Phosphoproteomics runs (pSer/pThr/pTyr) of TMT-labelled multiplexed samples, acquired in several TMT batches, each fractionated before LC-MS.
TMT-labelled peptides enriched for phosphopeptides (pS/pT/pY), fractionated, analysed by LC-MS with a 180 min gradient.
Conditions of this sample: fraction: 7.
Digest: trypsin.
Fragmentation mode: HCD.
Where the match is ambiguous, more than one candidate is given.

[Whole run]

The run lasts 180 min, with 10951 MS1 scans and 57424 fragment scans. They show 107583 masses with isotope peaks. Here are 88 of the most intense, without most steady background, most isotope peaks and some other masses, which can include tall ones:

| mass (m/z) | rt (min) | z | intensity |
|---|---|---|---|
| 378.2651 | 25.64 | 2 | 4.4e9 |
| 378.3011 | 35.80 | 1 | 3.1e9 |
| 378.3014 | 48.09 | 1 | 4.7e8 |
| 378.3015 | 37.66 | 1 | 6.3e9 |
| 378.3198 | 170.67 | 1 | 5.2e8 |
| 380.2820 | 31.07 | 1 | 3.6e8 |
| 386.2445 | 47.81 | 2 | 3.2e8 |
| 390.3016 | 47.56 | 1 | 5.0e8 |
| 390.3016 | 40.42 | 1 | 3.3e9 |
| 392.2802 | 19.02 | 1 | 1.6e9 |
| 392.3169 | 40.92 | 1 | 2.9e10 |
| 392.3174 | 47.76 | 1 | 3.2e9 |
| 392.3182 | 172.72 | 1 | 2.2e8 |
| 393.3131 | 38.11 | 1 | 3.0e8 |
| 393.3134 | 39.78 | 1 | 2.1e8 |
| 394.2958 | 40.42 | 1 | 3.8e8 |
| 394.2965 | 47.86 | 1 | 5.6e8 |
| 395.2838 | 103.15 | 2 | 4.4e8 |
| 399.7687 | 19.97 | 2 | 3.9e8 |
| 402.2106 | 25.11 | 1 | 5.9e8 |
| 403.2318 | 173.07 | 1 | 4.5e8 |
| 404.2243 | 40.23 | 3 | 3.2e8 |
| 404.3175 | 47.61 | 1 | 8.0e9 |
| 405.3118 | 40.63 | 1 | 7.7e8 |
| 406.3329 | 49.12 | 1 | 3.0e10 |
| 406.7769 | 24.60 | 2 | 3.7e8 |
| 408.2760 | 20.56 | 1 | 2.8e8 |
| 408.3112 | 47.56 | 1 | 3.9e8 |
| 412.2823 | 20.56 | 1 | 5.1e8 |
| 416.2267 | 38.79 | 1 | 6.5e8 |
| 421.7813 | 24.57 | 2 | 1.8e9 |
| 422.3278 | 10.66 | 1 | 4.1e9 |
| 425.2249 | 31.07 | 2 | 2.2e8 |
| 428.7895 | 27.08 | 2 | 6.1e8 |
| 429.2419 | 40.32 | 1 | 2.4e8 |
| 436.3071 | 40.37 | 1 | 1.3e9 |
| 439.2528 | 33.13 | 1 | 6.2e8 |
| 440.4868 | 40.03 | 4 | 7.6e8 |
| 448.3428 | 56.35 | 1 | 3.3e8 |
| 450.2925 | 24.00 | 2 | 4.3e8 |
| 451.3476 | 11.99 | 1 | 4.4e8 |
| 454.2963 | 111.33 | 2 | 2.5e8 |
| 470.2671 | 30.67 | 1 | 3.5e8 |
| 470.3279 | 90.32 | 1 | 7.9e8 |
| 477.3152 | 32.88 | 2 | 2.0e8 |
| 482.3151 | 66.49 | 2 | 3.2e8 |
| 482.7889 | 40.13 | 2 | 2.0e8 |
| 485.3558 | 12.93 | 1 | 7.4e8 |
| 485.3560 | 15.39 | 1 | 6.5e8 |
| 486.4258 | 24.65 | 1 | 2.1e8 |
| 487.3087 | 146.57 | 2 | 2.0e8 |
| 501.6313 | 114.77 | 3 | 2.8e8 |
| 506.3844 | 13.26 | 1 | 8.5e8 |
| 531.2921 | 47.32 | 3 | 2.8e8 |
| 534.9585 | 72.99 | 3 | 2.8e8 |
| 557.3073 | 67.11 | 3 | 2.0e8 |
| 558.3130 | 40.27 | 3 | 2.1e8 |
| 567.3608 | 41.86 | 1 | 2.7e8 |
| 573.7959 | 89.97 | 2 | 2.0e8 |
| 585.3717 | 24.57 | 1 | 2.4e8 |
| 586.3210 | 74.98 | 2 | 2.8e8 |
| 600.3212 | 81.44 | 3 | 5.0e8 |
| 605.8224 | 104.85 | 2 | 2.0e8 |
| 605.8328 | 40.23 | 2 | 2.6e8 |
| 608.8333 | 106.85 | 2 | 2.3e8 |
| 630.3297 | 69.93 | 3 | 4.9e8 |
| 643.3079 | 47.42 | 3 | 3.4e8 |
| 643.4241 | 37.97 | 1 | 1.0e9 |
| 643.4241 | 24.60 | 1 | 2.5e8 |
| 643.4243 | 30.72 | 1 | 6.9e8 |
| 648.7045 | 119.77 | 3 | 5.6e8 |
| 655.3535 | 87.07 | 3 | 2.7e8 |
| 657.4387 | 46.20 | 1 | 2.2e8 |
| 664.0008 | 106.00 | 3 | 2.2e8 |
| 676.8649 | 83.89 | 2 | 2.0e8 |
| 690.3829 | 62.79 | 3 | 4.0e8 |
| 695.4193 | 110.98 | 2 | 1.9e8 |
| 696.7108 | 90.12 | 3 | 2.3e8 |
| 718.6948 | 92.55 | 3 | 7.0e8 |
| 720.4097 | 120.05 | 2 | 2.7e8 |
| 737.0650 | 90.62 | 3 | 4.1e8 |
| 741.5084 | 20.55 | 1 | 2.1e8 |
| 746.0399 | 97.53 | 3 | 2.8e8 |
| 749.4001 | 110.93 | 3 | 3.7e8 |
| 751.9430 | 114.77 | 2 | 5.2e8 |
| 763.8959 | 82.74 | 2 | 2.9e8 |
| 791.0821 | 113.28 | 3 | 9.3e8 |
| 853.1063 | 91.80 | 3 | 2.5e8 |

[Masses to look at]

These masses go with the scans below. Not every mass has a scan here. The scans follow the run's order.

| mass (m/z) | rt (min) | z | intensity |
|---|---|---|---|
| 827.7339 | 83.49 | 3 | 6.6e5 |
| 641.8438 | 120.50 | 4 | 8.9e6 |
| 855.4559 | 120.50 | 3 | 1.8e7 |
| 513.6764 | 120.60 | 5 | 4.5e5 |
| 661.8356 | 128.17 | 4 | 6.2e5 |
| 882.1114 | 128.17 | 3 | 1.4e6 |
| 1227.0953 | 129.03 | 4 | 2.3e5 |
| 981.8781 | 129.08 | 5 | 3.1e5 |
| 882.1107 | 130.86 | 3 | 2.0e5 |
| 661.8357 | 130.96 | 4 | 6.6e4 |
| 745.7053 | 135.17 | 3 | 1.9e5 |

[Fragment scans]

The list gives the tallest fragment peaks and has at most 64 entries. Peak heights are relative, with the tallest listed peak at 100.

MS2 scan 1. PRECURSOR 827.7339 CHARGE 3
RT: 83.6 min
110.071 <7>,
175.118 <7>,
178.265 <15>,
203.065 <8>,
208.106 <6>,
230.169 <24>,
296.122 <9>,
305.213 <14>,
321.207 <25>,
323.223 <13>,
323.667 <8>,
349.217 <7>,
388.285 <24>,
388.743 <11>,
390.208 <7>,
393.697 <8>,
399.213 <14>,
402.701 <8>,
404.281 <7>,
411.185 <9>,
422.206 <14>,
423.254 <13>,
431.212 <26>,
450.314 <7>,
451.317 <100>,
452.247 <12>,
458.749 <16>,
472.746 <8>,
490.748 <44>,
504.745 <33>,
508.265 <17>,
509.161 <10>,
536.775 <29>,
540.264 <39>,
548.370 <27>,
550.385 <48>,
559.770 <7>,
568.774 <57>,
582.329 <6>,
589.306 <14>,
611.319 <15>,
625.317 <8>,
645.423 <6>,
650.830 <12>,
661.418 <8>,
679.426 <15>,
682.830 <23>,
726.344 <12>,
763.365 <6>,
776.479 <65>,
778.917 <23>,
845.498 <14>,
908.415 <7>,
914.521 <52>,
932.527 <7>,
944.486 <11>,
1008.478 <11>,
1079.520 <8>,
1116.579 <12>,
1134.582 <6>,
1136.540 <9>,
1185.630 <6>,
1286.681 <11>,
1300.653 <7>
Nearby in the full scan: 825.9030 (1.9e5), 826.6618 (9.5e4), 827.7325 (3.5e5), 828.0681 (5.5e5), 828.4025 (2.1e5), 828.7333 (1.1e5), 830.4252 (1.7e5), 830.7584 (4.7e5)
Leading candidate: [+304.2071]-M[+15.9949]HGGTGFAGIDSSS[+79.9663]PEVK[+304.2071] 98%
Identified fragments:
110.071 <7> [immonium H],
175.118 <7> [unknown],
178.265 <15> [unknown],
203.065 <8> [int DS],
208.106 <6> [unknown],
230.169 <24> [unknown],
296.122 <9> [unknown],
305.213 <14> [intact tag],
321.207 <25> [unknown],
323.223 <13> [unknown],
323.667 <8> [b3^2+],
349.217 <7> [unknown],
388.285 <24> [unknown],
388.743 <11> [y4^2+],
390.208 <7> [unknown],
393.697 <8> [b5-18^2+],
399.213 <14> [unknown],
402.701 <8> [b5^2+],
404.281 <7> [unknown],
411.185 <9> [unknown],
422.206 <14> [b6-18^2+],
423.254 <13> [y5-98^2+],
431.212 <26> [b6^2+],
450.314 <7> [unknown],
451.317 <100> [y1],
452.247 <12> [b1],
458.749 <16> [unknown],
472.746 <8> [unknown],
490.748 <44> [unknown],
504.745 <33> [b7^2+],
508.265 <17> [unknown],
509.161 <10> [unknown],
536.775 <29> [unknown],
540.264 <39> [b8^2+],
548.370 <27> [unknown],
550.385 <48> [y2],
559.770 <7> [b9-18^2+],
568.774 <57> [b9^2+],
582.329 <6> [b3-64],
589.306 <14> [b2],
611.319 <15> [unknown],
625.317 <8> [b10^2+],
645.423 <6> [unknown],
650.830 <12> [unknown],
661.418 <8> [y3-18],
679.426 <15> [y3],
682.830 <23> [b11^2+],
726.344 <12> [b12^2+],
763.365 <6> [unknown],
776.479 <65> [y4],
778.917 <23> [unknown],
845.498 <14> [y5-98],
908.415 <7> [unknown],
914.521 <52> [unknown],
932.527 <7> [y6-98],
944.486 <11> [b7-64],
1008.478 <11> [b7],
1079.520 <8> [b8],
1116.579 <12> [unknown],
1134.582 <6> [y8-98],
1136.540 <9> [b9],
1185.630 <6> [b10-64],
1286.681 <11> [unknown],
1300.653 <7> [b11-64]

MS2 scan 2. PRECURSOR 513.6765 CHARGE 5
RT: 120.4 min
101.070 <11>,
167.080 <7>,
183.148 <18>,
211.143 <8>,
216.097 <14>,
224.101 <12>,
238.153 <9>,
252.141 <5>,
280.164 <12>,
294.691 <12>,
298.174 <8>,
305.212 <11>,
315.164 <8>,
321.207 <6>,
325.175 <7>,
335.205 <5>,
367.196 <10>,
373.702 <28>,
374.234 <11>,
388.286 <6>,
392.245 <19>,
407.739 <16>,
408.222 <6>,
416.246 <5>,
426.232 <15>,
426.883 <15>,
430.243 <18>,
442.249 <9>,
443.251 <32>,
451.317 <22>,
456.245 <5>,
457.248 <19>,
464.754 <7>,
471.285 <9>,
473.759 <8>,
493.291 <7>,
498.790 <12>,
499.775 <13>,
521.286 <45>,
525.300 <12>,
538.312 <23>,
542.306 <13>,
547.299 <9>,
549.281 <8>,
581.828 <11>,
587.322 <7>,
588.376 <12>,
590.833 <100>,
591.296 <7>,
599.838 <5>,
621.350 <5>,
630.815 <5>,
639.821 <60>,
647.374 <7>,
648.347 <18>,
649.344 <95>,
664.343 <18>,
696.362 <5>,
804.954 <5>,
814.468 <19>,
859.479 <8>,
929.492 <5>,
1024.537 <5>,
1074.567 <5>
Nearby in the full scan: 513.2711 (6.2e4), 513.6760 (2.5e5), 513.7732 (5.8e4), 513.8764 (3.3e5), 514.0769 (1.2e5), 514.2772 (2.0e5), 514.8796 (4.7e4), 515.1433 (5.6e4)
Leading candidate: [+304.2071]-SEQPLSQVLPSLS[+79.9663]PEHK[+304.2071] 99%
Identified fragments:
101.070 <11> [immonium Q],
167.080 <7> [unknown],
183.148 <18> [int PL-28],
211.143 <8> [int PL],
216.097 <14> [int SQ],
224.101 <12> [unknown],
238.153 <9> [unknown],
252.141 <5> [unknown],
280.164 <12> [int PLS-18],
294.691 <12> [y2^2+],
298.174 <8> [int PLS],
305.212 <11> [intact tag],
315.164 <8> [int SQV],
321.207 <6> [unknown],
325.175 <7> [unknown],
335.205 <5> [unknown],
367.196 <10> [unknown],
373.702 <28> [unknown],
374.234 <11> [unknown],
388.286 <6> [unknown],
392.245 <19> [b1],
407.739 <16> [y4^2+],
408.222 <6> [unknown],
416.246 <5> [unknown],
426.232 <15> [int QPLS],
426.883 <15> [y8^3+],
430.243 <18> [unknown],
442.249 <9> [y5-98^2+],
443.251 <32> [unknown],
451.317 <22> [y1],
456.245 <5> [unknown],
457.248 <19> [unknown],
464.754 <7> [unknown],
471.285 <9> [unknown],
473.759 <8> [unknown],
493.291 <7> [a2],
498.790 <12> [y6-98^2+],
499.775 <13> [unknown],
521.286 <45> [b2],
525.300 <12> [int PLSQV],
538.312 <23> [unknown],
542.306 <13> [y7-98^2+],
547.299 <9> [unknown],
549.281 <8> [unknown],
581.828 <11> [unknown],
587.322 <7> [unknown],
588.376 <12> [y2],
590.833 <100> [y8-98^2+],
591.296 <7> [y7^2+],
599.838 <5> [unknown],
621.350 <5> [a3],
630.815 <5> [y8-18^2+],
639.821 <60> [y8^2+],
647.374 <7> [y9-98^2+],
648.347 <18> [unknown],
649.344 <95> [b3],
664.343 <18> [unknown],
696.362 <5> [y9^2+],
804.954 <5> [unknown],
814.468 <19> [y4],
859.479 <8> [b5],
929.492 <5> [b6-17],
1024.537 <5> [unknown],
1074.567 <5> [b7]

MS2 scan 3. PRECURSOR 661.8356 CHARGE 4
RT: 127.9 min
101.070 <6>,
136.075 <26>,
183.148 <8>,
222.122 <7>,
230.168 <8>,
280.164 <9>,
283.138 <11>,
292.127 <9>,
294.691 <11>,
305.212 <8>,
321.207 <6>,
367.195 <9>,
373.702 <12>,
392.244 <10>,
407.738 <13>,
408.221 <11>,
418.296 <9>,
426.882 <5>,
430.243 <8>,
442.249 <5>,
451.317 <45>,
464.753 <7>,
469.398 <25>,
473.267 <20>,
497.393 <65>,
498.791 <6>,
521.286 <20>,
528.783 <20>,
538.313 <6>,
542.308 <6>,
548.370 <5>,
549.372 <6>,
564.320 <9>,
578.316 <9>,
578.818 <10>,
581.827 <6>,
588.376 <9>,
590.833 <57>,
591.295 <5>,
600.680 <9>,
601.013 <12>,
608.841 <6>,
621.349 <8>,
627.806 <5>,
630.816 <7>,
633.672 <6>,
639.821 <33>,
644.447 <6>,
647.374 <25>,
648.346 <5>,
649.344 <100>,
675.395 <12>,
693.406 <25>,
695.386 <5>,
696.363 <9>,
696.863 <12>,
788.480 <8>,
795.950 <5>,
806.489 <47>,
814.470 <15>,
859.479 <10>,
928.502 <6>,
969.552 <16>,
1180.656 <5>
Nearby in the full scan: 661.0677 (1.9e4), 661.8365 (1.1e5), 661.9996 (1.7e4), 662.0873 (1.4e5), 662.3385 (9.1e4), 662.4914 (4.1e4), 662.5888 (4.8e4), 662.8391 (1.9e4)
Relative to scan 2, the neutral mass is about 79.97 Da heavier. Shared peaks include scan 2's y2, y2^2+, y4, y4^2+, y7^2+, y8^2+, y8^3+ and y9^2+.
Leading candidate: [+304.2071]-SEQPLS[+79.9663]QVLPSLS[+79.9663]PEHK[+304.2071] 98%
Identified fragments:
101.070 <6> [immonium Q],
136.075 <26> [unknown],
183.148 <8> [unknown],
222.122 <7> [unknown],
230.168 <8> [unknown],
280.164 <9> [unknown],
283.138 <11> [unknown],
292.127 <9> [unknown],
294.691 <11> [y2^2+],
305.212 <8> [intact tag],
321.207 <6> [unknown],
367.195 <9> [unknown],
373.702 <12> [unknown],
392.244 <10> [b1],
407.738 <13> [y4^2+],
408.221 <11> [unknown],
418.296 <9> [unknown],
426.882 <5> [y8^3+],
430.243 <8> [unknown],
442.249 <5> [y5-98^2+],
451.317 <45> [y1],
464.753 <7> [unknown],
469.398 <25> [unknown],
473.267 <20> [unknown],
497.393 <65> [unknown],
498.791 <6> [y6-98^2+],
521.286 <20> [b2],
528.783 <20> [unknown],
538.313 <6> [unknown],
542.308 <6> [y7-98^2+],
548.370 <5> [unknown],
549.372 <6> [unknown],
564.320 <9> [unknown],
578.316 <9> [unknown],
578.818 <10> [unknown],
581.827 <6> [unknown],
588.376 <9> [y2],
590.833 <57> [y8-98^2+],
591.295 <5> [y7^2+],
600.680 <9> [unknown],
601.013 <12> [unknown],
608.841 <6> [unknown],
621.349 <8> [a3],
627.806 <5> [unknown],
630.816 <7> [y8-18^2+],
633.672 <6> [unknown],
639.821 <33> [y8^2+],
644.447 <6> [unknown],
647.374 <25> [y9-98^2+],
648.346 <5> [unknown],
649.344 <100> [b3],
675.395 <12> [unknown],
693.406 <25> [unknown],
695.386 <5> [unknown],
696.363 <9> [y9^2+],
696.863 <12> [y9^2+ isotope],
788.480 <8> [unknown],
795.950 <5> [unknown],
806.489 <47> [unknown],
814.470 <15> [y4],
859.479 <10> [b5],
928.502 <6> [b6-98],
969.552 <16> [unknown],
1180.656 <5> [y8-98]

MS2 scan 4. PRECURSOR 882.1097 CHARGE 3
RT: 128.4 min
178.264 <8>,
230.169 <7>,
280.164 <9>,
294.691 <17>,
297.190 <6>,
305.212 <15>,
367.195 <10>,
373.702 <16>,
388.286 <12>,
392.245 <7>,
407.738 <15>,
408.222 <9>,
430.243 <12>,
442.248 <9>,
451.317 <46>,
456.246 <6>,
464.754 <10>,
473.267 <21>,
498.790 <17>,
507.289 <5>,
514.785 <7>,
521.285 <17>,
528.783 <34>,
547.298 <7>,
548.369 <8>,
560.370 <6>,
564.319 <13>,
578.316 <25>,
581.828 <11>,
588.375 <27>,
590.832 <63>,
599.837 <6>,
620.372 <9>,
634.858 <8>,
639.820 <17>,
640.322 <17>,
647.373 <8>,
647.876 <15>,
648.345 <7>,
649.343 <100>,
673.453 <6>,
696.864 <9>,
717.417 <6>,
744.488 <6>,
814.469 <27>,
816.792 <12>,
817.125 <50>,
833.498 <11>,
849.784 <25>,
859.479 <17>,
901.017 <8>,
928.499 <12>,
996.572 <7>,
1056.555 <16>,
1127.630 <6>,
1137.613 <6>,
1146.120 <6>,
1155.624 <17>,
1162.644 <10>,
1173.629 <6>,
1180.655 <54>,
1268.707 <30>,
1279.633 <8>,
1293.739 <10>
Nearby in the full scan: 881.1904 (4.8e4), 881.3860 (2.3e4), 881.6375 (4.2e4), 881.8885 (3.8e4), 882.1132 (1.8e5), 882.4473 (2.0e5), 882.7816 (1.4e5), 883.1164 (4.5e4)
The same neutral mass as scan 3, in a different charge state. Shared peaks include scan 3's b3, b5, y1, y2, y2^2+, y4, y4^2+ and y8^2+.
Leading candidate: [+304.2071]-SEQPLS[+79.9663]QVLPSLS[+79.9663]PEHK[+304.2071] 99%
Identified fragments:
178.264 <8> [unknown],
230.169 <7> [unknown],
280.164 <9> [unknown],
294.691 <17> [y2^2+],
297.190 <6> [unknown],
305.212 <15> [intact tag],
367.195 <10> [unknown],
373.702 <16> [unknown],
388.286 <12> [unknown],
392.245 <7> [b1],
407.738 <15> [y4^2+],
408.222 <9> [unknown],
430.243 <12> [unknown],
442.248 <9> [y5-98^2+],
451.317 <46> [y1],
456.246 <6> [unknown],
464.754 <10> [unknown],
473.267 <21> [unknown],
498.790 <17> [y6-98^2+],
507.289 <5> [unknown],
514.785 <7> [unknown],
521.285 <17> [b2],
528.783 <34> [unknown],
547.298 <7> [unknown],
548.369 <8> [unknown],
560.370 <6> [unknown],
564.319 <13> [unknown],
578.316 <25> [unknown],
581.828 <11> [unknown],
588.375 <27> [y2],
590.832 <63> [y8-98^2+],
599.837 <6> [unknown],
620.372 <9> [unknown],
634.858 <8> [unknown],
639.820 <17> [y8^2+],
640.322 <17> [y8^2+ isotope],
647.373 <8> [y9-98^2+],
647.876 <15> [unknown],
648.345 <7> [unknown],
649.343 <100> [b3],
673.453 <6> [unknown],
696.864 <9> [unknown],
717.417 <6> [y3],
744.488 <6> [unknown],
814.469 <27> [y4],
816.792 <12> [unknown],
817.125 <50> [unknown],
833.498 <11> [unknown],
849.784 <25> [unknown],
859.479 <17> [b5],
901.017 <8> [unknown],
928.499 <12> [b6-98],
996.572 <7> [y6-98],
1056.555 <16> [b7-98],
1127.630 <6> [unknown],
1137.613 <6> [unknown],
1146.120 <6> [unknown],
1155.624 <17> [b8-98],
1162.644 <10> [unknown],
1173.629 <6> [unknown],
1180.655 <54> [y8-98],
1268.707 <30> [b9-98],
1279.633 <8> [unknown],
1293.739 <10> [y9-98]

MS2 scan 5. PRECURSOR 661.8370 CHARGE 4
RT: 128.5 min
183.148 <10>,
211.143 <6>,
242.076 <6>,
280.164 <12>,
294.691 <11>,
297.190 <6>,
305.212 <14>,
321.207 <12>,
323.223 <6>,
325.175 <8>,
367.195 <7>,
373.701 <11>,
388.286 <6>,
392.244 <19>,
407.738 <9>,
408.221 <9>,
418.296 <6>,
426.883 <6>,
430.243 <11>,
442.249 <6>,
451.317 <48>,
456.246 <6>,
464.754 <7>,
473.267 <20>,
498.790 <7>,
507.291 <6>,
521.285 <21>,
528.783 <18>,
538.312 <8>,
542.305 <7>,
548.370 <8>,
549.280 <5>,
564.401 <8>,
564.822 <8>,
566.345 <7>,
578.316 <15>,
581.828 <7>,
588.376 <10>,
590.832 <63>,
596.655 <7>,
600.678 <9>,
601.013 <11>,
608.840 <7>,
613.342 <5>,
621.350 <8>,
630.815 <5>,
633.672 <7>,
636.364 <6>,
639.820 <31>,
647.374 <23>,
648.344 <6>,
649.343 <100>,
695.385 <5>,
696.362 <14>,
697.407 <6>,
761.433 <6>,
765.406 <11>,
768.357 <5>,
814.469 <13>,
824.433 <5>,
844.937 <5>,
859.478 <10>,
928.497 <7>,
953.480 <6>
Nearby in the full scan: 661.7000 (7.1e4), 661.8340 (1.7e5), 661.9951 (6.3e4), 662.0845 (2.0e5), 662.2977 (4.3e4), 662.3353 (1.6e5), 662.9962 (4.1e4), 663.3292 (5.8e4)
The same precursor as scan 3. The peaks in common include that scan's y1, y2, y2^2+, y4, y4^2+, y8^2+, y8^3+ and y9^2+.
Leading candidate: [+304.2071]-SEQPLS[+79.9663]QVLPSLS[+79.9663]PEHK[+304.2071] 98%
Identified fragments:
183.148 <10> [int PL-28],
211.143 <6> [int PL],
242.076 <6> [unknown],
280.164 <12> [unknown],
294.691 <11> [y2^2+],
297.190 <6> [unknown],
305.212 <14> [intact tag],
321.207 <12> [unknown],
323.223 <6> [unknown],
325.175 <8> [unknown],
367.195 <7> [unknown],
373.701 <11> [unknown],
388.286 <6> [unknown],
392.244 <19> [b1],
407.738 <9> [y4^2+],
408.221 <9> [unknown],
418.296 <6> [unknown],
426.883 <6> [y8^3+],
430.243 <11> [unknown],
442.249 <6> [y5-98^2+],
451.317 <48> [y1],
456.246 <6> [unknown],
464.754 <7> [unknown],
473.267 <20> [unknown],
498.790 <7> [y6-98^2+],
507.291 <6> [unknown],
521.285 <21> [b2],
528.783 <18> [unknown],
538.312 <8> [unknown],
542.305 <7> [y7-98^2+],
548.370 <8> [unknown],
549.280 <5> [unknown],
564.401 <8> [unknown],
564.822 <8> [unknown],
566.345 <7> [unknown],
578.316 <15> [unknown],
581.828 <7> [unknown],
588.376 <10> [y2],
590.832 <63> [y8-98^2+],
596.655 <7> [unknown],
600.678 <9> [unknown],
601.013 <11> [unknown],
608.840 <7> [unknown],
613.342 <5> [unknown],
621.350 <8> [a3],
630.815 <5> [y8-18^2+],
633.672 <7> [unknown],
636.364 <6> [unknown],
639.820 <31> [y8^2+],
647.374 <23> [y9-98^2+],
648.344 <6> [unknown],
649.343 <100> [b3],
695.385 <5> [unknown],
696.362 <14> [y9^2+],
697.407 <6> [unknown],
761.433 <6> [unknown],
765.406 <11> [unknown],
768.357 <5> [unknown],
814.469 <13> [y4],
824.433 <5> [unknown],
844.937 <5> [unknown],
859.478 <10> [b5],
928.497 <7> [b6-98],
953.480 <6> [unknown]

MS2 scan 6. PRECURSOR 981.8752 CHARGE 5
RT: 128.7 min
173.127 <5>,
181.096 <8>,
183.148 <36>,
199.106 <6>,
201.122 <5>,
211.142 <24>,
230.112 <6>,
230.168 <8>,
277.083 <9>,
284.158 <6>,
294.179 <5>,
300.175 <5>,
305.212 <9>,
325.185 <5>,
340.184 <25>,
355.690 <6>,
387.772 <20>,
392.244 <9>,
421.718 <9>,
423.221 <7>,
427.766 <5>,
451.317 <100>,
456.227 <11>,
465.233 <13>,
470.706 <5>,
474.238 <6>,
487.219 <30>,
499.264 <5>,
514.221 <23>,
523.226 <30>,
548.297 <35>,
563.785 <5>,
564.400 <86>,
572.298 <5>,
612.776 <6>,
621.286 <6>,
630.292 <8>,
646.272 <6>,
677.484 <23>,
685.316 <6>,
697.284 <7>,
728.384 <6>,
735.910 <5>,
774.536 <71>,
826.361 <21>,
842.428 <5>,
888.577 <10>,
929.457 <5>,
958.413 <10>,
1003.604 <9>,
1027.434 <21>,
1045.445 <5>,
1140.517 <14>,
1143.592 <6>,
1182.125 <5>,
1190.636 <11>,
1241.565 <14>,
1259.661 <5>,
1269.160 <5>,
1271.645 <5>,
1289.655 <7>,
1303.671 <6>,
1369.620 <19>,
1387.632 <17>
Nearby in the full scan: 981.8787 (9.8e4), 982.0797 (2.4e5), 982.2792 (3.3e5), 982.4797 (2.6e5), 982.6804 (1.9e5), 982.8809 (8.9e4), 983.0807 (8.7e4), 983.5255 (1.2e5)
Leading candidate: [+304.2071]-SSS[+79.9663]PTNSLTQPIEM[+15.9949]PTLSSS[+79.9663]PTEERPTVGPGQQDNPLLK[+304.2071] 30%; alternatively [+304.2071]-SS[+79.9663]SPTNSLTQPIEM[+15.9949]PTLSSS[+79.9663]PTEERPTVGPGQQDNPLLK[+304.2071] 10%; alternatively [+304.2071]-SSS[+79.9663]PTNSLT[+79.9663]QPIEM[+15.9949]PTLSSSPTEERPTVGPGQQDNPLLK[+304.2071] 10%; alternatively [+304.2071]-SSS[+79.9663]PTNSLTQPIEM[+15.9949]PTLS[+79.9663]SSPTEERPTVGPGQQDNPLLK[+304.2071] 5%
Identified fragments, assuming the first:
173.127 <5> [int SL-28],
181.096 <8> [int PT-18],
183.148 <36> [int PI-28],
199.106 <6> [int PT],
201.122 <5> [int SL],
211.142 <24> [int PI],
230.112 <6> [int TQ],
230.168 <8> [unknown],
277.083 <9> [int EM[+15.9949]],
284.158 <6> [unknown],
294.179 <5> [unknown],
300.175 <5> [unknown],
305.212 <9> [intact tag],
325.185 <5> [int NPL],
340.184 <25> [int PIE],
355.690 <6> [unknown],
387.772 <20> [y4^2+],
392.244 <9> [b1],
421.718 <9> [unknown],
423.221 <7> [unknown],
427.766 <5> [unknown],
451.317 <100> [y1],
456.227 <11> [unknown],
465.233 <13> [unknown],
470.706 <5> [unknown],
474.238 <6> [unknown],
487.219 <30> [int PIEM[+15.9949]],
499.264 <5> [unknown],
514.221 <23> [unknown],
523.226 <30> [unknown],
548.297 <35> [b3-98],
563.785 <5> [unknown],
564.400 <86> [y2],
572.298 <5> [unknown],
612.776 <6> [unknown],
621.286 <6> [unknown],
630.292 <8> [unknown],
646.272 <6> [b3],
677.484 <23> [y3],
685.316 <6> [int PIEM[+15.9949]PT],
697.284 <7> [unknown],
728.384 <6> [unknown],
735.910 <5> [y11^2+],
774.536 <71> [y4],
826.361 <21> [b5-18],
842.428 <5> [unknown],
888.577 <10> [y5],
929.457 <5> [unknown],
958.413 <10> [b6],
1003.604 <9> [y6],
1027.434 <21> [b7-18],
1045.445 <5> [b7],
1140.517 <14> [b8-18],
1143.592 <6> [unknown],
1182.125 <5> [y19-17^2+],
1190.636 <11> [y19^2+],
1241.565 <14> [b9-18],
1259.661 <5> [unknown],
1269.160 <5> [unknown],
1271.645 <5> [unknown],
1289.655 <7> [b10-98],
1303.671 <6> [unknown],
1369.620 <19> [b10-18],
1387.632 <17> [b10]

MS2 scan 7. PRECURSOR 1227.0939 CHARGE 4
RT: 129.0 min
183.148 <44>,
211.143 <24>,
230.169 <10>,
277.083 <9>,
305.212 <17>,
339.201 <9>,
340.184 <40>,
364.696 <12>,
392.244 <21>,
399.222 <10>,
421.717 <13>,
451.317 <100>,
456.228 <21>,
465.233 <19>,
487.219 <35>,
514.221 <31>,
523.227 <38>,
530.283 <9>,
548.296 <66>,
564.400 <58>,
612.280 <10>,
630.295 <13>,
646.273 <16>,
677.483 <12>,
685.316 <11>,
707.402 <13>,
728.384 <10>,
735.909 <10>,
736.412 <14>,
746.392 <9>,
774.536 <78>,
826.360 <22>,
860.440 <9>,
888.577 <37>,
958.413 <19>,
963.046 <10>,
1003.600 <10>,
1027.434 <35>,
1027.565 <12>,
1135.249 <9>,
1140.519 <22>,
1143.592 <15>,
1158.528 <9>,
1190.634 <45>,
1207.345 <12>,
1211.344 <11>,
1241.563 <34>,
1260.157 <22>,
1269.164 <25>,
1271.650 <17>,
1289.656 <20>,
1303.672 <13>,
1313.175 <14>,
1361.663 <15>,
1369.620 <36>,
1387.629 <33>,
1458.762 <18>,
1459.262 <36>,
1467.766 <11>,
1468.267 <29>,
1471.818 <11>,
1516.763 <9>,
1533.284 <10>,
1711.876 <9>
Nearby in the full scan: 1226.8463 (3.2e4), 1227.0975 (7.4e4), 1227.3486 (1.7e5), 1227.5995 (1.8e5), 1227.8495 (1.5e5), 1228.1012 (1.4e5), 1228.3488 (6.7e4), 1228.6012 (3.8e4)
Leading candidate: [+304.2071]-SSS[+79.9663]PTNSLTQPIEM[+15.9949]PTLSSS[+79.9663]PTEERPTVGPGQQDNPLLK[+304.2071] 35%; alternatively [+304.2071]-SS[+79.9663]SPTNSLTQPIEM[+15.9949]PTLSSS[+79.9663]PTEERPTVGPGQQDNPLLK[+304.2071] 15%; alternatively [+304.2071]-SSS[+79.9663]PTNSLTQPIEM[+15.9949]PTLS[+79.9663]SSPTEERPTVGPGQQDNPLLK[+304.2071] 10%; alternatively [+304.2071]-SSS[+79.9663]PTNSLTQPIEM[+15.9949]PTLSS[+79.9663]SPTEERPTVGPGQQDNPLLK[+304.2071] 10%
Identified fragments, assuming the first:
183.148 <44> [int PI-28],
211.143 <24> [int PI],
230.169 <10> [unknown],
277.083 <9> [int EM[+15.9949]],
305.212 <17> [intact tag],
339.201 <9> [int QPI],
340.184 <40> [int PIE],
364.696 <12> [unknown],
392.244 <21> [b1],
399.222 <10> [int PTLS],
421.717 <13> [unknown],
451.317 <100> [y1],
456.228 <21> [unknown],
465.233 <19> [unknown],
487.219 <35> [int PIEM[+15.9949]],
514.221 <31> [unknown],
523.227 <38> [unknown],
530.283 <9> [unknown],
548.296 <66> [b3-98],
564.400 <58> [y2],
612.280 <10> [unknown],
630.295 <13> [unknown],
646.273 <16> [b3],
677.483 <12> [y3],
685.316 <11> [int PIEM[+15.9949]PT],
707.402 <13> [y10^2+],
728.384 <10> [unknown],
735.909 <10> [y11^2+],
736.412 <14> [y11^2+ isotope],
746.392 <9> [b5-98],
774.536 <78> [y4],
826.360 <22> [b5-18],
860.440 <9> [b6-98],
888.577 <37> [y5],
958.413 <19> [b6],
963.046 <10> [unknown],
1003.600 <10> [y6],
1027.434 <35> [b7-18],
1027.565 <12> [unknown],
1135.249 <9> [unknown],
1140.519 <22> [b8-18],
1143.592 <15> [unknown],
1158.528 <9> [b8],
1190.634 <45> [y19^2+],
1207.345 <12> [unknown],
1211.344 <11> [unknown],
1241.563 <34> [b9-18],
1260.157 <22> [unknown],
1269.164 <25> [unknown],
1271.650 <17> [unknown],
1289.656 <20> [b10-98],
1303.672 <13> [unknown],
1313.175 <14> [unknown],
1361.663 <15> [unknown],
1369.620 <36> [b10-18],
1387.629 <33> [b10],
1458.762 <18> [unknown],
1459.262 <36> [unknown],
1467.766 <11> [y25-98^2+],
1468.267 <29> [y25-98^2+ isotope],
1471.818 <11> [unknown],
1516.763 <9> [y25^2+],
1533.284 <10> [unknown],
1711.876 <9> [unknown]

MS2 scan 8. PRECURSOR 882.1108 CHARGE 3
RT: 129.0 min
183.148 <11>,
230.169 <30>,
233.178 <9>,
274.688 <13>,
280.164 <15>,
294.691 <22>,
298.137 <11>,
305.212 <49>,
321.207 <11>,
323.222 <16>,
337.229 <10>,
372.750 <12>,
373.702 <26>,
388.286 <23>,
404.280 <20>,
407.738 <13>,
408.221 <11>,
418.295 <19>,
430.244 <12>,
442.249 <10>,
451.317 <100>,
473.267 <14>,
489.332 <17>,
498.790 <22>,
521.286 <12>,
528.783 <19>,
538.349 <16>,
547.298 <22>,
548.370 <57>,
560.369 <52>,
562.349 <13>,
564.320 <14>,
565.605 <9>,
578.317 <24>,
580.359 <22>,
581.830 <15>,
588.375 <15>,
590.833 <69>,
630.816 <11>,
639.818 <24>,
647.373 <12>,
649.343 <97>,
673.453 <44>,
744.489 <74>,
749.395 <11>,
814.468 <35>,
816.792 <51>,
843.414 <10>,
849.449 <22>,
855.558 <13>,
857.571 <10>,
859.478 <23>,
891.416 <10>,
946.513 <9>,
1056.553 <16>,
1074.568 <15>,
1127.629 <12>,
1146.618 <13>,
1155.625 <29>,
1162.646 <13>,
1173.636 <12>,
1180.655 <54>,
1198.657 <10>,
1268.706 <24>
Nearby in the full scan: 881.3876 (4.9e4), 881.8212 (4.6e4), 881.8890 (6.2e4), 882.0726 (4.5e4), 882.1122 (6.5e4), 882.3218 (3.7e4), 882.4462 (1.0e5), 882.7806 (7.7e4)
The same neutral mass as scan 3, in a different charge state. Shared peaks include scan 3's b3, b5, y1, y2, y2^2+, y4, y4^2+ and y8^2+.
Leading candidate: [+304.2071]-SEQPLS[+79.9663]QVLPSLS[+79.9663]PEHK[+304.2071] 60%
Identified fragments:
183.148 <11> [unknown],
230.169 <30> [unknown],
233.178 <9> [unknown],
274.688 <13> [unknown],
280.164 <15> [unknown],
294.691 <22> [y2^2+],
298.137 <11> [unknown],
305.212 <49> [intact tag],
321.207 <11> [unknown],
323.222 <16> [unknown],
337.229 <10> [unknown],
372.750 <12> [unknown],
373.702 <26> [unknown],
388.286 <23> [unknown],
404.280 <20> [unknown],
407.738 <13> [y4^2+],
408.221 <11> [unknown],
418.295 <19> [unknown],
430.244 <12> [unknown],
442.249 <10> [y5-98^2+],
451.317 <100> [y1],
473.267 <14> [unknown],
489.332 <17> [unknown],
498.790 <22> [y6-98^2+],
521.286 <12> [b2],
528.783 <19> [unknown],
538.349 <16> [unknown],
547.298 <22> [unknown],
548.370 <57> [unknown],
560.369 <52> [unknown],
562.349 <13> [unknown],
564.320 <14> [unknown],
565.605 <9> [unknown],
578.317 <24> [unknown],
580.359 <22> [unknown],
581.830 <15> [unknown],
588.375 <15> [y2],
590.833 <69> [y8-98^2+],
630.816 <11> [y8-18^2+],
639.818 <24> [y8^2+],
647.373 <12> [y9-98^2+],
649.343 <97> [b3],
673.453 <44> [unknown],
744.489 <74> [unknown],
749.395 <11> [unknown],
814.468 <35> [y4],
816.792 <51> [unknown],
843.414 <10> [unknown],
849.449 <22> [p-98^3+],
855.558 <13> [unknown],
857.571 <10> [unknown],
859.478 <23> [b5],
891.416 <10> [unknown],
946.513 <9> [unknown],
1056.553 <16> [b7-98],
1074.568 <15> [unknown],
1127.629 <12> [unknown],
1146.618 <13> [unknown],
1155.625 <29> [b8-98],
1162.646 <13> [unknown],
1173.636 <12> [unknown],
1180.655 <54> [y8-98],
1198.657 <10> [unknown],
1268.706 <24> [b9-98]

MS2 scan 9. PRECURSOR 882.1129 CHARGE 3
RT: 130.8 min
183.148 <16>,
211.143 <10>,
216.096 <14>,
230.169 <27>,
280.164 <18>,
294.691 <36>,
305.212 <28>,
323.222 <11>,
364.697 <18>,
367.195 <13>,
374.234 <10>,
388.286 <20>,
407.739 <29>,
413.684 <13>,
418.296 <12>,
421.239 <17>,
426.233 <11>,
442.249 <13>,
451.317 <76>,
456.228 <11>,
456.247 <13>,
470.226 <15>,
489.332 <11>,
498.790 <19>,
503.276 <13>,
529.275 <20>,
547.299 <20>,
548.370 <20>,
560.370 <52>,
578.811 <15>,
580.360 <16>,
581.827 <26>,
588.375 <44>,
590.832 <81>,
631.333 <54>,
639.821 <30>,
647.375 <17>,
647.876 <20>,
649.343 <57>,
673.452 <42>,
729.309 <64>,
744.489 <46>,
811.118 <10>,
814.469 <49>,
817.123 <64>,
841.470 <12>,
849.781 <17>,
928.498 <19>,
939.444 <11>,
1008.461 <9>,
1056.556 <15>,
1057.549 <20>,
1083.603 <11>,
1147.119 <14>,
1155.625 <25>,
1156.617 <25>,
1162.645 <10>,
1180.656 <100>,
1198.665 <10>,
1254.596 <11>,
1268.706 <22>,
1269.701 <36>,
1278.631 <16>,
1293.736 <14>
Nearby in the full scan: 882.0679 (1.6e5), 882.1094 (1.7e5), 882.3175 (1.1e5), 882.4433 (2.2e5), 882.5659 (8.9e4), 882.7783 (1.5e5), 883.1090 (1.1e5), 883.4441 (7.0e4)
Same neutral mass as scan 5, in a different charge state, but 2 min later. A modification may sit on another residue here, which would move the fragments between the two sites. The peaks in common include that scan's y1, y2, y2^2+, y4, y4^2+ and y8^2+.
Leading candidate: [+304.2071]-S[+79.9663]EQPLSQVLPSLS[+79.9663]PEHK[+304.2071] 99%
Identified fragments:
183.148 <16> [int PL-28],
211.143 <10> [int PL],
216.096 <14> [int SQ],
230.169 <27> [unknown],
280.164 <18> [unknown],
294.691 <36> [y2^2+],
305.212 <28> [intact tag],
323.222 <11> [unknown],
364.697 <18> [unknown],
367.195 <13> [unknown],
374.234 <10> [unknown],
388.286 <20> [unknown],
407.739 <29> [y4^2+],
413.684 <13> [unknown],
418.296 <12> [unknown],
421.239 <17> [unknown],
426.233 <11> [int QPLS],
442.249 <13> [y5-98^2+],
451.317 <76> [y1],
456.228 <11> [unknown],
456.247 <13> [unknown],
470.226 <15> [unknown],
489.332 <11> [unknown],
498.790 <19> [y6-98^2+],
503.276 <13> [b2-98],
529.275 <20> [unknown],
547.299 <20> [unknown],
548.370 <20> [unknown],
560.370 <52> [unknown],
578.811 <15> [unknown],
580.360 <16> [unknown],
581.827 <26> [unknown],
588.375 <44> [y2],
590.832 <81> [y8-98^2+],
631.333 <54> [b3-98],
639.821 <30> [y8^2+],
647.375 <17> [y9-98^2+],
647.876 <20> [y9-98^2+ isotope],
649.343 <57> [unknown],
673.452 <42> [unknown],
729.309 <64> [b3],
744.489 <46> [unknown],
811.118 <10> [unknown],
814.469 <49> [y4],
817.123 <64> [unknown],
841.470 <12> [b5-98],
849.781 <17> [unknown],
928.498 <19> [b6-98],
939.444 <11> [b5],
1008.461 <9> [b6-18],
1056.556 <15> [b7-98],
1057.549 <20> [unknown],
1083.603 <11> [y7-98],
1147.119 <14> [unknown],
1155.625 <25> [b8-98],
1156.617 <25> [unknown],
1162.645 <10> [unknown],
1180.656 <100> [y8-98],
1198.665 <10> [unknown],
1254.596 <11> [unknown],
1268.706 <22> [b9-98],
1269.701 <36> [unknown],
1278.631 <16> [y8],
1293.736 <14> [y9-98]

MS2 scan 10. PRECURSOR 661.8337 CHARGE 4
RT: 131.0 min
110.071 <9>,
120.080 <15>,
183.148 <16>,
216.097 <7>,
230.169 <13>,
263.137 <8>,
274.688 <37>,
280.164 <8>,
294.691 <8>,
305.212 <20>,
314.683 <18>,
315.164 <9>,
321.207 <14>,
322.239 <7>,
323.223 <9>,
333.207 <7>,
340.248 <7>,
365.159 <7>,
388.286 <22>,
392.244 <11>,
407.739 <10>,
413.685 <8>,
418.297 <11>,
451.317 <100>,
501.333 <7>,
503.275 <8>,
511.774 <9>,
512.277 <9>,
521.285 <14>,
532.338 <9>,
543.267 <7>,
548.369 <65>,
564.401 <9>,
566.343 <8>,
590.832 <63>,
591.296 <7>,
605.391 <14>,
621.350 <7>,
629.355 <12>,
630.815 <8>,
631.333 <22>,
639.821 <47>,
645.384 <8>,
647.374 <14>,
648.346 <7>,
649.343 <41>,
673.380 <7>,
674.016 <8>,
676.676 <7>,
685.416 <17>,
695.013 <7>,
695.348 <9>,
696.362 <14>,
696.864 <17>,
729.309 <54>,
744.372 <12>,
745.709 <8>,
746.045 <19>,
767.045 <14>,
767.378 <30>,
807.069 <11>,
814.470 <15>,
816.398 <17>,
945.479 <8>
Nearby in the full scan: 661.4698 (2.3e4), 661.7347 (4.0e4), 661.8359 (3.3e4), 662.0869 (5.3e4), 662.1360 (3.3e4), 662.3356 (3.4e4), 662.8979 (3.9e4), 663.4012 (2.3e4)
Same neutral mass as scan 4, at another charge, but 3 min later. The peaks in common include scan 4's b1, b2, b3, y1, y2^2+, y4, y4^2+ and y8^2+.
Leading candidate: [+304.2071]-SEQPLS[+79.9663]QVLPSLS[+79.9663]PEHK[+304.2071] 70%; alternatively [+304.2071]-SEQPLS[+79.9663]QVLPS[+79.9663]LSPEHK[+304.2071] 25%
Identified fragments, assuming the first:
110.071 <9> [immonium H],
120.080 <15> [unknown],
183.148 <16> [unknown],
216.097 <7> [unknown],
230.169 <13> [unknown],
263.137 <8> [unknown],
274.688 <37> [unknown],
280.164 <8> [unknown],
294.691 <8> [y2^2+],
305.212 <20> [intact tag],
314.683 <18> [unknown],
315.164 <9> [unknown],
321.207 <14> [unknown],
322.239 <7> [unknown],
323.223 <9> [unknown],
333.207 <7> [unknown],
340.248 <7> [unknown],
365.159 <7> [unknown],
388.286 <22> [unknown],
392.244 <11> [b1],
407.739 <10> [y4^2+],
413.685 <8> [unknown],
418.297 <11> [unknown],
451.317 <100> [y1],
501.333 <7> [unknown],
503.275 <8> [b2-18],
511.774 <9> [unknown],
512.277 <9> [unknown],
521.285 <14> [b2],
532.338 <9> [unknown],
543.267 <7> [unknown],
548.369 <65> [unknown],
564.401 <9> [unknown],
566.343 <8> [unknown],
590.832 <63> [y8-98^2+],
591.296 <7> [y7^2+],
605.391 <14> [unknown],
621.350 <7> [a3],
629.355 <12> [unknown],
630.815 <8> [y8-18^2+],
631.333 <22> [b3-18],
639.821 <47> [y8^2+],
645.384 <8> [unknown],
647.374 <14> [y9-98^2+],
648.346 <7> [unknown],
649.343 <41> [b3],
673.380 <7> [unknown],
674.016 <8> [unknown],
676.676 <7> [unknown],
685.416 <17> [unknown],
695.013 <7> [unknown],
695.348 <9> [unknown],
696.362 <14> [y9^2+],
696.864 <17> [y9^2+ isotope],
729.309 <54> [unknown],
744.372 <12> [unknown],
745.709 <8> [unknown],
746.045 <19> [unknown],
767.045 <14> [unknown],
767.378 <30> [unknown],
807.069 <11> [unknown],
814.470 <15> [y4],
816.398 <17> [unknown],
945.479 <8> [unknown]

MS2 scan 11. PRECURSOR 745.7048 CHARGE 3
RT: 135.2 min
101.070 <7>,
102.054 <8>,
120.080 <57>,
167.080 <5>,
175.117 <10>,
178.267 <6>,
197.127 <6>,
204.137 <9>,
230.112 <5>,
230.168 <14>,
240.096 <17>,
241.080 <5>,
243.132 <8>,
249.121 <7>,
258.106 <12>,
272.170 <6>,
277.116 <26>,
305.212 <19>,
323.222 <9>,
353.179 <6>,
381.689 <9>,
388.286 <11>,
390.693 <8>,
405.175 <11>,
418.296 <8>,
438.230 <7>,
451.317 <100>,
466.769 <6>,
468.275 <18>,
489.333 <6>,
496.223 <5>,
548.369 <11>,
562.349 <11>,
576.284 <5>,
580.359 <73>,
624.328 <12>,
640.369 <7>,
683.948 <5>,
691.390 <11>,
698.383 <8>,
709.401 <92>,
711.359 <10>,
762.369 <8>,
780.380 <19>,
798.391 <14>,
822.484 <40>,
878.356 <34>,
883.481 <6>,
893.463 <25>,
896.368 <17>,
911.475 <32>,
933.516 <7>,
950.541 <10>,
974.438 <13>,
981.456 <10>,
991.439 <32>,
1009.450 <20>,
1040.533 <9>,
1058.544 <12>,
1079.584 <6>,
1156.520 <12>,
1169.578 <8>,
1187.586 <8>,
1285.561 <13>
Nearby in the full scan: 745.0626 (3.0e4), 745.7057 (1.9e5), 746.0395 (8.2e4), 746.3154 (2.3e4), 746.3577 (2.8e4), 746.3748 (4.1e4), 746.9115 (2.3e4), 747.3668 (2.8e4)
Leading candidate: [+304.2071]-YSS[+79.9663]SSLFEQLEEK[+304.2071] 50%; alternatively [+304.2071]-YS[+79.9663]SSSLFEQLEEK[+304.2071] 40%; alternatively [+304.2071]-YSSS[+79.9663]SLFEQLEEK[+304.2071] 5%
Identified fragments, assuming the first:
101.070 <7> [immonium Q],
102.054 <8> [immonium E],
120.080 <57> [immonium F],
167.080 <5> [unknown],
175.117 <10> [unknown],
178.267 <6> [unknown],
197.127 <6> [unknown],
204.137 <9> [unknown],
230.112 <5> [int EQ-28],
230.168 <14> [unknown],
240.096 <17> [int EQ-18],
241.080 <5> [unknown],
243.132 <8> [int LE],
249.121 <7> [int FE-28],
258.106 <12> [int EQ],
272.170 <6> [unknown],
277.116 <26> [int FE],
305.212 <19> [intact tag],
323.222 <9> [unknown],
353.179 <6> [unknown],
381.689 <9> [unknown],
388.286 <11> [unknown],
390.693 <8> [unknown],
405.175 <11> [int FEQ],
418.296 <8> [unknown],
438.230 <7> [unknown],
451.317 <100> [y1],
466.769 <6> [y5-18^2+],
468.275 <18> [b1],
489.333 <6> [unknown],
496.223 <5> [unknown],
548.369 <11> [unknown],
562.349 <11> [y2-18],
576.284 <5> [unknown],
580.359 <73> [y2],
624.328 <12> [b3-98],
640.369 <7> [unknown],
683.948 <5> [unknown],
691.390 <11> [y3-18],
698.383 <8> [unknown],
709.401 <92> [y3],
711.359 <10> [b4-98],
762.369 <8> [unknown],
780.380 <19> [unknown],
798.391 <14> [b5-98],
822.484 <40> [y4],
878.356 <34> [b5-18],
883.481 <6> [unknown],
893.463 <25> [unknown],
896.368 <17> [b5],
911.475 <32> [b6-98],
933.516 <7> [y5-17],
950.541 <10> [y5],
974.438 <13> [unknown],
981.456 <10> [a6],
991.439 <32> [b6-18],
1009.450 <20> [b6],
1040.533 <9> [unknown],
1058.544 <12> [b7-98],
1079.584 <6> [y6],
1156.520 <12> [b7],
1169.578 <8> [unknown],
1187.586 <8> [b8-98],
1285.561 <13> [b8]

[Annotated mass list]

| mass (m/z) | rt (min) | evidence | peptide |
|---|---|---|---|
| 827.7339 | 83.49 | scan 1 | [+304.2071]-M[+15.9949]HGGTGFAGIDSSS[+79.9663]PEVK[+304.2071] |
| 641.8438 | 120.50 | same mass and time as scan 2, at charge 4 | [+304.2071]-SEQPLSQVLPSLS[+79.9663]PEHK[+304.2071] |
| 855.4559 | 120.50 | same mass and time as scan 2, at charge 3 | [+304.2071]-SEQPLSQVLPSLS[+79.9663]PEHK[+304.2071] |
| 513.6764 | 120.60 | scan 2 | [+304.2071]-SEQPLSQVLPSLS[+79.9663]PEHK[+304.2071] |
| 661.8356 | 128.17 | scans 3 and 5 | [+304.2071]-SEQPLS[+79.9663]QVLPSLS[+79.9663]PEHK[+304.2071] |
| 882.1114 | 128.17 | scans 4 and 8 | [+304.2071]-SEQPLS[+79.9663]QVLPSLS[+79.9663]PEHK[+304.2071] |
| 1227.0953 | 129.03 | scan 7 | [+304.2071]-SSS[+79.9663]PTNSLTQPIEM[+15.9949]PTLSSS[+79.9663]PTEERPTVGPGQQDNPLLK[+304.2071] (only a guess) |
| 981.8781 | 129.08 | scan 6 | [+304.2071]-SSS[+79.9663]PTNSLTQPIEM[+15.9949]PTLSSS[+79.9663]PTEERPTVGPGQQDNPLLK[+304.2071] (only a guess) |
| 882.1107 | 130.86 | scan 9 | [+304.2071]-S[+79.9663]EQPLSQVLPSLS[+79.9663]PEHK[+304.2071] |
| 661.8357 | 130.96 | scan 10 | [+304.2071]-SEQPLS[+79.9663]QVLPSLS[+79.9663]PEHK[+304.2071] (site uncertain) |
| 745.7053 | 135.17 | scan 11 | [+304.2071]-YSS[+79.9663]SSLFEQLEEK[+304.2071] (site uncertain) |